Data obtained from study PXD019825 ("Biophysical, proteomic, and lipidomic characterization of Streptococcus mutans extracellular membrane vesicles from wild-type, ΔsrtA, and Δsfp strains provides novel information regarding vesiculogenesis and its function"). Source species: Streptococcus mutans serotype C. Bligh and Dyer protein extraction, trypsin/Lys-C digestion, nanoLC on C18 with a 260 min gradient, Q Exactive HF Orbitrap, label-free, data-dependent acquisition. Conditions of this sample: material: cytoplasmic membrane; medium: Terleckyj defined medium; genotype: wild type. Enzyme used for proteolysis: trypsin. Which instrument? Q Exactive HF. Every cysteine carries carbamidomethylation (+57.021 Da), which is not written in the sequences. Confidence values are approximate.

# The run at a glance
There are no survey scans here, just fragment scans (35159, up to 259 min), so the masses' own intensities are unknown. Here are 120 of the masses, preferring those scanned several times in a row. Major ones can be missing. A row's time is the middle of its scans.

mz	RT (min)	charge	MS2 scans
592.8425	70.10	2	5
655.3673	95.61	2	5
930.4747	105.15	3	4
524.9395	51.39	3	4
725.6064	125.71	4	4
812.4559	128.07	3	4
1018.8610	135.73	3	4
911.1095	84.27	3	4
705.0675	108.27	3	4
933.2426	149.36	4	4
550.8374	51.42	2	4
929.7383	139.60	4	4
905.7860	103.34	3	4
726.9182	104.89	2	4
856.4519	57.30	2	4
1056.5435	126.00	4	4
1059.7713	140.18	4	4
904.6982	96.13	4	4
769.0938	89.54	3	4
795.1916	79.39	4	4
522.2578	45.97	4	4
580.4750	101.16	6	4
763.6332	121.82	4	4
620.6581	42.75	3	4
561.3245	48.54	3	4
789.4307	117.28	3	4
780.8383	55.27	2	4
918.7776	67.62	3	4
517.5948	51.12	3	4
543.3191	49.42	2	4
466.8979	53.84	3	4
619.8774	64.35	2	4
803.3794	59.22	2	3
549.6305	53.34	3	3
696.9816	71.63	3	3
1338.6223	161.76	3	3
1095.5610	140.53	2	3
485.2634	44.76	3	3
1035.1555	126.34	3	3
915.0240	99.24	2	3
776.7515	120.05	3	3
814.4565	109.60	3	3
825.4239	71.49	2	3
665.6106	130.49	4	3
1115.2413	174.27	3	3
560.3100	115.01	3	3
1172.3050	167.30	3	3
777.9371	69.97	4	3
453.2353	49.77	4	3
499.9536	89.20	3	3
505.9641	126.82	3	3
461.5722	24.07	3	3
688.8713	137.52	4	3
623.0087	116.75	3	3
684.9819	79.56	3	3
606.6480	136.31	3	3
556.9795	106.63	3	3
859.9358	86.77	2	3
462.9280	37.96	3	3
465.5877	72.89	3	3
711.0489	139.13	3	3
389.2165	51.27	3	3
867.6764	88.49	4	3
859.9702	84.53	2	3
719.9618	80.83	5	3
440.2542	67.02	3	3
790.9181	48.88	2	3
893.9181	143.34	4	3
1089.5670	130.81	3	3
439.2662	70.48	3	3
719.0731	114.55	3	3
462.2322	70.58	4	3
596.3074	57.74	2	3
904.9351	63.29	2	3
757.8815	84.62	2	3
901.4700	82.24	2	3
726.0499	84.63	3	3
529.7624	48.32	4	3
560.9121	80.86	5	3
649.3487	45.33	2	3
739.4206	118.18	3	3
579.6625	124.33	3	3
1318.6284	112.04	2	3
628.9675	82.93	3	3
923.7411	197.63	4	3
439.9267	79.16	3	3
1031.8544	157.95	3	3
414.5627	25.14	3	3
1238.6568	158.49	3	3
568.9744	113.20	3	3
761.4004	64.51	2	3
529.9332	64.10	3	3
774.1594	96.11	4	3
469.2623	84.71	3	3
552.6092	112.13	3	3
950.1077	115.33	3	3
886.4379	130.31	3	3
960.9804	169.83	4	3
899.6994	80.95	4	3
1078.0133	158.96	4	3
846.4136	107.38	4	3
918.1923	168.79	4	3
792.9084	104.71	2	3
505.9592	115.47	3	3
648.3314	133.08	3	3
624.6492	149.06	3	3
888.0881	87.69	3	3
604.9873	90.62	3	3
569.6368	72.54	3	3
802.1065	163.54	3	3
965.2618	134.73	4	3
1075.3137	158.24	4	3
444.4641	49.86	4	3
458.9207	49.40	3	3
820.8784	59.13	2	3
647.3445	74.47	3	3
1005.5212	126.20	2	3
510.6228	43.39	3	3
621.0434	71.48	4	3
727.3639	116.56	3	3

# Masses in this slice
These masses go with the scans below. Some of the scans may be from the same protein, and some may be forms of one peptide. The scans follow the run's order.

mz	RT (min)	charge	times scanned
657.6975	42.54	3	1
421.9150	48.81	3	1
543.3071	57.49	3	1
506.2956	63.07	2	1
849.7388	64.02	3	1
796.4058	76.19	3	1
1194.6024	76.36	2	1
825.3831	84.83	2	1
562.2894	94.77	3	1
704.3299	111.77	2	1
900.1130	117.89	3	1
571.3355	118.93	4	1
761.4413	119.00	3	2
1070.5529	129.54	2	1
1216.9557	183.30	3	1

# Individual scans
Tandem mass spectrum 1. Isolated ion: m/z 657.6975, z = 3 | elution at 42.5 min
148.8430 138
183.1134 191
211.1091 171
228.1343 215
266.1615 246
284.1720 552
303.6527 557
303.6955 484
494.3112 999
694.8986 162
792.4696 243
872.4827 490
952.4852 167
Rank 1: NLEGYYFLQRLNTVLK
Confidence: possible
Alternative assignments: LNNEINRPINGQIPLHK at M+1 [unlikely]
Fragment matches (best match): 211.11 is b2-NH3, 228.13 is b2, 872.48 is y14++

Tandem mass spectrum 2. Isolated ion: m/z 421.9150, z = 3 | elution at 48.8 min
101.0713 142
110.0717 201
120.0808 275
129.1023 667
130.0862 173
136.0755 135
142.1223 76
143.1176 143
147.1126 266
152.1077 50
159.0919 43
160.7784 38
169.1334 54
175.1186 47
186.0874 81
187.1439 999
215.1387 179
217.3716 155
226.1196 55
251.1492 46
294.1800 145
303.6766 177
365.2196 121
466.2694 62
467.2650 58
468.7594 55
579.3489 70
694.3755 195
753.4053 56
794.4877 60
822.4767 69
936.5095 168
Rank 1: ITINKDLTAFK
Confidence: confident
Fragment matches: 120.08 is immonium F, 129.10 is y1-H2O, 130.09 is y1-NH3, 147.11 is y1, 187.14 is a2, 215.14 is b2, 294.18 is y2, 365.22 is y3, 466.27 is y4, 468.76 is y8++, 579.35 is y5, 694.38 is y6, 822.48 is y7, 936.51 is y8

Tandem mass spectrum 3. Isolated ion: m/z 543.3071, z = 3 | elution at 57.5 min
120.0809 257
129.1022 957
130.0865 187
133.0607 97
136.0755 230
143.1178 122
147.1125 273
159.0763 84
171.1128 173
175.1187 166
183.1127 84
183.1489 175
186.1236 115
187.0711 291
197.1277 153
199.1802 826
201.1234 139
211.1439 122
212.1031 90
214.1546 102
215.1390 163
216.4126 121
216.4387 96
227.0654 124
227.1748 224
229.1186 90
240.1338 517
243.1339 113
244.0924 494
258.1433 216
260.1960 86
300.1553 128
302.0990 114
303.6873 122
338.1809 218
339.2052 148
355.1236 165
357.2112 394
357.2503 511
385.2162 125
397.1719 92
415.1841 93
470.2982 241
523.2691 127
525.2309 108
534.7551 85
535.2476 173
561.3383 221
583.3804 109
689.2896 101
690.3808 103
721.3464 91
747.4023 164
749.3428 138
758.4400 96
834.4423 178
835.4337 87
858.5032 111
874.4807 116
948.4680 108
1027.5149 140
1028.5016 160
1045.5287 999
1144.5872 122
Rank 1: LLEKVPNSGEGFPLK
Confidence: confident
Fragment matches: 120.08 is immonium F, 129.10 is y1-H2O, 130.09 is y1-NH3, 147.11 is y1, 199.18 is a2, 227.17 is b2, 244.09 is internal-GEG, 260.20 is y2, 357.21 is internal-EKV, 357.25 is y3, 470.30 is internal-LEKV, 523.27 is y10++, 561.34 is y5, 583.38 is b5, 690.38 is y6, 747.40 is y7, 948.47 is y9, 1027.51 is y10-H2O, 1028.50 is y10-NH3, 1045.53 is y10, 1144.59 is y11

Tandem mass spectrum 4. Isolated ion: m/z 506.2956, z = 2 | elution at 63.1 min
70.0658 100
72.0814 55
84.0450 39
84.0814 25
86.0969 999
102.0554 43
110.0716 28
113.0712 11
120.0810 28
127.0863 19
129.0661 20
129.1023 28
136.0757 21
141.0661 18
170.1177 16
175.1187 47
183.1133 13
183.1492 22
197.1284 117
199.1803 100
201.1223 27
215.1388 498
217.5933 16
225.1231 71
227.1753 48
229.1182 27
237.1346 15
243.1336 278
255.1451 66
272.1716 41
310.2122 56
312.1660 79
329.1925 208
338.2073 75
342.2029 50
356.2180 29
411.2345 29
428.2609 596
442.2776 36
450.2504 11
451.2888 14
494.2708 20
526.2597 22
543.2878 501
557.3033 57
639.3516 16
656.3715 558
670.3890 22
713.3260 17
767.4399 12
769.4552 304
Rank 1: ELILDVGPR
Confidence: confident
Fragment matches: 70.07 is immonium P, 72.08 is immonium V, 84.05 is immonium E-H2O, 86.10 is immonium L/I, 102.06 is a1, 175.12 is y1, 199.18 is internal-LI-CO, 201.12 is internal-LD-CO, 215.14 is a2, 225.12 is b2-H2O, 227.18 is internal-LI, 229.12 is internal-LD, 243.13 is b2, 255.15 is y2-NH3, 272.17 is y2, 312.17 is y3-NH3, 329.19 is y3, 338.21 is b3-H2O, 342.20 is internal-ILD, 356.22 is b3, 411.23 is y4-NH3, 428.26 is y4, 451.29 is b4-H2O, 526.26 is y5-NH3, 543.29 is y5, 639.35 is y6-NH3, 656.37 is y6, 769.46 is y7

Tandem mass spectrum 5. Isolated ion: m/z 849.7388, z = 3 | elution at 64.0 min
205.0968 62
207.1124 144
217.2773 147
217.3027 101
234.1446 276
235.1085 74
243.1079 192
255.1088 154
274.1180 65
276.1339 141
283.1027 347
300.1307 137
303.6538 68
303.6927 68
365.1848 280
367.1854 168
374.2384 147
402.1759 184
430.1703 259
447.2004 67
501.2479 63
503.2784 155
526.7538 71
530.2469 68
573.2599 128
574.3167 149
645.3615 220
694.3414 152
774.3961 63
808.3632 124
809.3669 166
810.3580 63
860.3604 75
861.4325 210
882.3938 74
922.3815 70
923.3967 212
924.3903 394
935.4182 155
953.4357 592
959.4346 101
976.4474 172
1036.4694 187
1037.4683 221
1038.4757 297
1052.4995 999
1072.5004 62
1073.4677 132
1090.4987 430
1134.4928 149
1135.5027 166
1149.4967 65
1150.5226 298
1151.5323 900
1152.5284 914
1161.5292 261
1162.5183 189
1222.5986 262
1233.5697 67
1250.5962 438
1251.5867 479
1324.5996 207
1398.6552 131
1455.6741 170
Rank 1: ATADVAHDTAVVAYANDSEAAENLK at M+1
Confidence: confident
Fragment matches: 374.24 is y3, 503.28 is y4, 526.75 is b11++, 574.32 is y5, 645.36 is y6, 774.40 is y7, 861.43 is y8, 882.39 is b9, 935.42 is b10-H2O, 953.44 is b10, 959.43 is y9-NH3, 976.45 is y9, 1036.47 is y20-NH3++, 1052.50 is b11, 1072.50 is y10-H2O, 1073.47 is y10-NH3, 1090.50 is y10, 1135.50 is b23-NH3++, 1161.53 is y11, 1222.60 is b13, 1324.60 is y12

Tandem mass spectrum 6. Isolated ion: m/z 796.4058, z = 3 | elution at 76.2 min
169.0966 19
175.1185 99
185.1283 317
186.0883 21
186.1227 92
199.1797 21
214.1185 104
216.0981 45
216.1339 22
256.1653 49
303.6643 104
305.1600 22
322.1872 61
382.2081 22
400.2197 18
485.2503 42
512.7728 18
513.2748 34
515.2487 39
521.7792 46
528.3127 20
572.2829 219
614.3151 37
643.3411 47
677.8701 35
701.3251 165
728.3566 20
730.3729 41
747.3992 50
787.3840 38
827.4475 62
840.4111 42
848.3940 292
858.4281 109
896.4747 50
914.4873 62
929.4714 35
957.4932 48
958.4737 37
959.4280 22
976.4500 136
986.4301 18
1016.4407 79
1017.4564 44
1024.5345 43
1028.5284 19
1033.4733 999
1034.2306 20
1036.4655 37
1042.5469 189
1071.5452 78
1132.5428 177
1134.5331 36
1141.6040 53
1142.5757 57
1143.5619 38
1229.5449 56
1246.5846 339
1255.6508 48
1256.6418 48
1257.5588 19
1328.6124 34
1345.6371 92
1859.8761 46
Rank 1: IAAGSKPTTSQVNVGQFESYFR
Confidence: confident
Fragment matches: 175.12 is y1, 185.13 is b2, 186.09 is internal-GQ, 186.12 is internal-VN-CO, 214.12 is internal-VN, 216.10 is internal-SQ, 216.13 is internal-SK, 256.17 is b3, 305.16 is y2-NH3, 322.19 is y2, 382.21 is b5-H2O, 400.22 is b5, 485.25 is y3, 512.77 is b11-H2O++, 515.25 is internal-PTTSQ, 521.78 is b11++, 528.31 is b6, 572.28 is y4, 614.32 is internal-PTTSQV, 677.87 is b14++, 701.33 is y5, 728.36 is y12-H2O++, 848.39 is y6, 896.47 is b10-H2O, 914.49 is b10, 959.43 is y7-NH3, 976.45 is y7, 1016.44 is y8-NH3, 1024.53 is b11-H2O, 1033.47 is y8, 1042.55 is b11, 1132.54 is y9, 1246.58 is y10, 1859.88 is y16

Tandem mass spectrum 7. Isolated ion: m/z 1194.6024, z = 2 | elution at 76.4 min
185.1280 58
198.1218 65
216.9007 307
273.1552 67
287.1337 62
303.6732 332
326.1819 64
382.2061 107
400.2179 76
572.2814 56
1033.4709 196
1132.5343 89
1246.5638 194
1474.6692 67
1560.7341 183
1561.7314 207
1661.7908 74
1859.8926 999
Rank 1: IAAGSKPTTSQVNVGQFESYFR at M+1
Confidence: probable
Fragment matches: 185.13 is b2, 273.16 is internal-GSK, 287.13 is internal-AAGS, 382.21 is b5-H2O, 400.22 is b5, 572.28 is y4, 1033.47 is y8, 1132.53 is y9, 1560.73 is y13, 1561.73 is y13 M+1, 1661.79 is y14, 1859.89 is y16

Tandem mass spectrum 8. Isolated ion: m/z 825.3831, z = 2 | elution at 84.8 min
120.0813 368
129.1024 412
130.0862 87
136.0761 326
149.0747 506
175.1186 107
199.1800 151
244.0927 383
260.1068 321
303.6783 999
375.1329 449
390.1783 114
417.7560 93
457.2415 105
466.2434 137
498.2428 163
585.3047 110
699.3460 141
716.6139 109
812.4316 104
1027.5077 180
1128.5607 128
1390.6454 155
Rank 1: MQDFTSQLNQFYK
Confidence: confident
Fragment matches: 120.08 is immonium F, 129.10 is y1-H2O, 130.09 is y1-NH3, 136.08 is immonium Y, 244.09 is internal-QD, 260.11 is b2, 375.13 is b3, 390.18 is internal-NQF, 457.24 is y3, 585.30 is y4, 699.35 is y5, 812.43 is y6, 1027.51 is y8, 1128.56 is y9, 1390.65 is y11

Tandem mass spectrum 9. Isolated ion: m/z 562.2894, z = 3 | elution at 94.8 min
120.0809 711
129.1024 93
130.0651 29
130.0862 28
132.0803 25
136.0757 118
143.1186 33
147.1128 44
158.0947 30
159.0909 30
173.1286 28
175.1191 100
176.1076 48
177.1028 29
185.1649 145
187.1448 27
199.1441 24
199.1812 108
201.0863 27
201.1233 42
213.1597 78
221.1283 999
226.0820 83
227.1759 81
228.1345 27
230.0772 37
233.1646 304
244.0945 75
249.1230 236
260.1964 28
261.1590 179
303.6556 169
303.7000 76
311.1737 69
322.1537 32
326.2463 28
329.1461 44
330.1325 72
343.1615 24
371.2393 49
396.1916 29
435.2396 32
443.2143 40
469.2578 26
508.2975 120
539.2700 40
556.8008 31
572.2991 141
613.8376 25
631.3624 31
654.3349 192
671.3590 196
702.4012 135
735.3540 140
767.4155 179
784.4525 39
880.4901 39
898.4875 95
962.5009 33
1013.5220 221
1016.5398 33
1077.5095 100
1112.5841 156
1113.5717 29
Rank 1: TFFLVDNLYHLM[+15.9949]R
Confidence: confident
Fragment matches: 120.08 is immonium F, 136.08 is immonium Y, 158.09 is y1-NH3, 175.12 is y1, 185.16 is internal-LV-CO, 213.16 is internal-LV, 221.13 is a2, 228.13 is internal-NL, 230.08 is internal-DN, 233.16 is internal-FL-CO, 249.12 is b2, 261.16 is internal-FL, 322.15 is y2, 329.15 is internal-VDN, 343.16 is internal-DNL, 371.24 is y3-CH4SO, 396.19 is b3, 435.24 is y3, 508.30 is y4-CH4SO, 539.27 is y8++, 572.30 is y4, 671.36 is y5-CH4SO, 735.35 is y5, 784.45 is y6-CH4SO, 898.49 is y7-CH4SO, 962.50 is y7, 1013.52 is y8-CH4SO, 1077.51 is y8, 1112.58 is y9-CH4SO, 1113.57 is b9

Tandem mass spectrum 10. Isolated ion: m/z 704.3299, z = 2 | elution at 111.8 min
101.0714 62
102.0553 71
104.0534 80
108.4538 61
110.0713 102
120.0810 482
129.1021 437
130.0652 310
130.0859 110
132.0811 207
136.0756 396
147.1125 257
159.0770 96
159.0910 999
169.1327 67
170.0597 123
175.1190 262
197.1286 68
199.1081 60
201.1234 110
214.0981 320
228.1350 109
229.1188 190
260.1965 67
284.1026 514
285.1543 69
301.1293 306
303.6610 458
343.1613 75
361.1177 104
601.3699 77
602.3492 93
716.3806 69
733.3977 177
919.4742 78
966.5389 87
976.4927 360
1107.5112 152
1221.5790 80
Rank 1: WNMGWMNDILK
Confidence: confident
Fragment matches: 104.05 is immonium M, 129.10 is y1-H2O, 130.09 is y1-NH3, 147.11 is y1, 159.09 is immonium W, 201.12 is internal-DI-CO, 229.12 is internal-DI, 260.20 is y2, 284.10 is b2-NH3, 301.13 is b2, 343.16 is internal-NDI, 361.12 is internal-MND, 602.35 is y5, 733.40 is y6, 919.47 is y7, 976.49 is y8, 1221.58 is y10

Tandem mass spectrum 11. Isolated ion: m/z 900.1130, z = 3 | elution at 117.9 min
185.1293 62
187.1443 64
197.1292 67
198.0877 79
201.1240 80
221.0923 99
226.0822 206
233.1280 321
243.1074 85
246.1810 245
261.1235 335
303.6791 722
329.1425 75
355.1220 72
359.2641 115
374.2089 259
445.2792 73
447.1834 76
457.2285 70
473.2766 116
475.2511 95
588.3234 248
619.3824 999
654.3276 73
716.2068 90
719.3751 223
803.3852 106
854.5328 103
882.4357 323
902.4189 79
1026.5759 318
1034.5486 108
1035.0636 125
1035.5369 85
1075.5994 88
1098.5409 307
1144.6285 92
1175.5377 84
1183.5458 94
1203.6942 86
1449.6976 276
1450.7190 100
Rank 1: QNEDGSPYSFEQLKDELVPYLVK
Confidence: probable
Fragment matches: 226.08 is b2-NH3, 243.11 is b2, 246.18 is y2, 355.12 is b3-NH3, 359.26 is y3, 374.21 is internal-PYL, 457.23 is internal-DELV, 473.28 is internal-LVPY, 619.38 is y5, 1034.55 is y17++, 1075.60 is y9, 1203.69 is y10

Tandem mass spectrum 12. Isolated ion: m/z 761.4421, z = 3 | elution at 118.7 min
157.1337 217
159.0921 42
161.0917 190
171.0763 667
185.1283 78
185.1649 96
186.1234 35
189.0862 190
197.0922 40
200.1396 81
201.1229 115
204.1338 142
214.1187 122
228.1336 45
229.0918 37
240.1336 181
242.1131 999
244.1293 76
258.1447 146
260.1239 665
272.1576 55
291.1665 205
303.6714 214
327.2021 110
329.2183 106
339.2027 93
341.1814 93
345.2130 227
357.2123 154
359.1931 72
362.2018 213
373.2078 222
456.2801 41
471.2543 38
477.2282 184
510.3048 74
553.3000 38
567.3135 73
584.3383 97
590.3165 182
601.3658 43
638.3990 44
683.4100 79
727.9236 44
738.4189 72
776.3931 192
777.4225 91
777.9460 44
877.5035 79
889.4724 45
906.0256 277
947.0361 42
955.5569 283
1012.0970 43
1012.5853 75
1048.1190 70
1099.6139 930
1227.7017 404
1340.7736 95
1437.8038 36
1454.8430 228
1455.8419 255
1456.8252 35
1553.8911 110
Rank 1: TSAIVGSLVNIKPLLWLDASGK
Confidence: confident
Fragment matches: 157.13 is internal-AI-CO, 159.09 is immonium W, 161.09 is a2, 171.08 is b2-H2O, 185.13 is internal-AI, 186.12 is y2-H2O, 189.09 is b2, 200.14 is internal-NI-CO, 201.12 is internal-SL, 204.13 is y2, 214.12 is internal-VN, 228.13 is internal-NI, 240.13 is internal-GSL-H2O, 242.11 is b3-H2O, 244.13 is internal-VGS, 258.14 is internal-GSL, 260.12 is b3, 272.16 is internal-SAI, 291.17 is y3, 327.20 is internal-LVN, 345.21 is a4, 357.21 is internal-IVGS, 362.20 is y4, 373.21 is b4, 477.23 is y5, 510.30 is internal-PLLW, 590.32 is y6, 727.92 is y13++, 738.42 is internal-PLLWLD, 776.39 is y7, 877.50 is y16++, 889.47 is y8, 906.03 is y17++, 947.04 is y18-NH3++, 955.56 is y18++, 1012.10 is y19++, 1099.61 is y10, 1227.70 is y11, 1340.77 is y12, 1437.80 is y13-NH3, 1454.84 is y13, 1455.84 is y13 M+1, 1553.89 is y14

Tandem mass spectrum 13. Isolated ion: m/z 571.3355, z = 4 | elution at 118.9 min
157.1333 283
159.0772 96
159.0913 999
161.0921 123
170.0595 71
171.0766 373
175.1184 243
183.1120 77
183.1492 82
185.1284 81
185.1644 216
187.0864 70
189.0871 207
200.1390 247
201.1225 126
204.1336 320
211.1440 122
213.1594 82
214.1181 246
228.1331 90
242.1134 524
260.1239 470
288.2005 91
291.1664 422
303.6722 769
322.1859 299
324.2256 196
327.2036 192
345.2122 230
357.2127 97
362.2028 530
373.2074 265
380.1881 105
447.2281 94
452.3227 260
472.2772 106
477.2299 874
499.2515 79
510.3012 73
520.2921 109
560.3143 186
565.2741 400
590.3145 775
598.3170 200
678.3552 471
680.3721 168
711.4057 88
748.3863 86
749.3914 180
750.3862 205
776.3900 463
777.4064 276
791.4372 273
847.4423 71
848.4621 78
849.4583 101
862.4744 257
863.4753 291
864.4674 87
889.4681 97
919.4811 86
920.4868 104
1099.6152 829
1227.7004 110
The same neutral mass as scan 12, in a different charge state and at about the same time. Shared peaks include that scan's y3, y4, y5, y6, y7, y8, y10 and y11.
Rank 1: TSAIVGSLVNIKPLLWLDASGK
Confidence: confident
Fragment matches: 157.13 is internal-AI-CO, 159.08 is internal-SA, 159.09 is immonium W, 161.09 is a2, 171.08 is b2-H2O, 183.11 is internal-SL-H2O, 183.15 is internal-PL-CO, 185.13 is internal-AI, 185.16 is internal-IV-CO, 189.09 is b2, 200.14 is internal-NI-CO, 201.12 is internal-SL, 204.13 is y2, 211.14 is internal-PL, 213.16 is internal-IV, 214.12 is internal-VN, 228.13 is internal-NI, 242.11 is b3-H2O, 260.12 is b3, 291.17 is y3, 324.23 is internal-PLL, 327.20 is internal-LVN, 345.21 is a4, 357.21 is internal-IVGS, 362.20 is y4, 373.21 is b4, 380.19 is y7-NH3++, 452.32 is internal-IKPL, 472.28 is b5, 477.23 is y5, 590.31 is y6, 598.32 is b7-H2O, 711.41 is b8-H2O, 776.39 is y7, 889.47 is y8, 1099.62 is y10, 1227.70 is y11

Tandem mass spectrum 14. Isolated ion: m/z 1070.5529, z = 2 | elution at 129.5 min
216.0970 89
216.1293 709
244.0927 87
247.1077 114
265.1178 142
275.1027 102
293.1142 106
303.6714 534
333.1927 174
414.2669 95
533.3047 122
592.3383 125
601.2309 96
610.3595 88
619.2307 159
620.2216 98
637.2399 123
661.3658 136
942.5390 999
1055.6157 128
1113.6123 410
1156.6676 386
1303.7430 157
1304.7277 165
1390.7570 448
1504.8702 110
Rank 1: EYENTLSFTLPALGASIWK
Confidence: confident
Fragment matches: 216.10 is internal-NT, 244.09 is internal-EN, 265.12 is a2, 275.10 is b2-H2O, 293.11 is b2, 333.19 is y2, 533.30 is y4, 619.23 is b5-H2O, 620.22 is b5-NH3, 637.24 is b5, 661.37 is y6, 942.54 is y9, 1055.62 is y10, 1156.67 is y11, 1303.74 is y12, 1390.76 is y13

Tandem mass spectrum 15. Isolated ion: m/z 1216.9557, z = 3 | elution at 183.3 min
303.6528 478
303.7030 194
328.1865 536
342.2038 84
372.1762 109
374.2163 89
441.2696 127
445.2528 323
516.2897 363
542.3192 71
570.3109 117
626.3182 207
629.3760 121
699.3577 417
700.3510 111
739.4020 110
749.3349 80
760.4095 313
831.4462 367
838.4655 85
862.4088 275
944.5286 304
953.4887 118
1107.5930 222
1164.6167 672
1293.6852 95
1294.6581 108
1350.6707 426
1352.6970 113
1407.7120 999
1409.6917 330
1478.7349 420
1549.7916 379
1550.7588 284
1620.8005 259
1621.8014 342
Rank 1: DIVLEEYPQASIEIVDTLAAAGGEGYLAMLAAQAR
Confidence: confident
Fragment matches: 328.19 is b3, 342.20 is internal-VLE, 372.18 is internal-LEE, 374.22 is y3, 441.27 is b4, 445.25 is y4, 516.29 is y5, 542.32 is a5, 570.31 is b5, 629.38 is y6, 699.36 is b6, 760.41 is y7, 831.45 is y8, 862.41 is b7, 944.53 is y9, 1107.59 is y10, 1164.62 is y11, 1293.69 is y12, 1350.67 is y13, 1407.71 is y14, 1478.73 is y15, 1549.79 is y16, 1620.80 is y17, 1621.80 is y17 M+1

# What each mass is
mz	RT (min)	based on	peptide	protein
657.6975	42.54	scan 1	NLEGYYFLQRLNTVLK (uncertain)	glgB, if the peptide is right
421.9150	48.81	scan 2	ITINKDLTAFK	Cysteine desulfurase (Q8DU92)
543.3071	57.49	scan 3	LLEKVPNSGEGFPLK	Cysteine desulfurase (Q8DU92)
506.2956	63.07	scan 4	ELILDVGPR	DegV family protein (A0AAX1K1S5)
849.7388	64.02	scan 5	ATADVAHDTAVVAYANDSEAAENLK at M+1	DegV family protein (A0AAX1K1S5)
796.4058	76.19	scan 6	IAAGSKPTTSQVNVGQFESYFR	DegV family protein (A0AAX1K1S5)
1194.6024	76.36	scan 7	IAAGSKPTTSQVNVGQFESYFR at M+1	DegV family protein (A0AAX1K1S5)
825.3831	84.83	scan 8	MQDFTSQLNQFYK	glgB
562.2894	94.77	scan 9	TFFLVDNLYHLM[+15.9949]R	DegV family protein (A0AAX1K1S5)
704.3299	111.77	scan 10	WNMGWMNDILK	glgB
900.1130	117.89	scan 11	QNEDGSPYSFEQLKDELVPYLVK	glgB
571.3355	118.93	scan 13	TSAIVGSLVNIKPLLWLDASGK	DegV family protein (A0AAX1K1S5)
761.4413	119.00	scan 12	TSAIVGSLVNIKPLLWLDASGK	DegV family protein (A0AAX1K1S5)
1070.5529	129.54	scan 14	EYENTLSFTLPALGASIWK	glgB
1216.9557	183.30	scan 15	DIVLEEYPQASIEIVDTLAAAGGEGYLAMLAAQAR	DegV family protein (A0AAX1K1S5)

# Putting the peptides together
- Scans 2 and 3: 2 peptides of Cysteine desulfurase (SMU_1052, Q8DU92). These scans cover residues 45-70 of its 115 residues.
- Scans 4, 5, 6, 7, 9, 12, 13 and 15: 6 peptides of DegV family protein (IGS65_008460, A0AAX1K1S5). These scans cover residues 54-75, 105-139, 150-158, 161-173, 180-201 and 222-246 of its 286 residues.
- Scans 8, 10, 11 and 14: 4 peptides of 1,4-alpha-glucan branching enzyme GlgB (glgB, Q8DT52). These scans cover residues 155-177, 378-388, 496-508 and 603-621 of its 628 residues. Scan 1 may belong here too.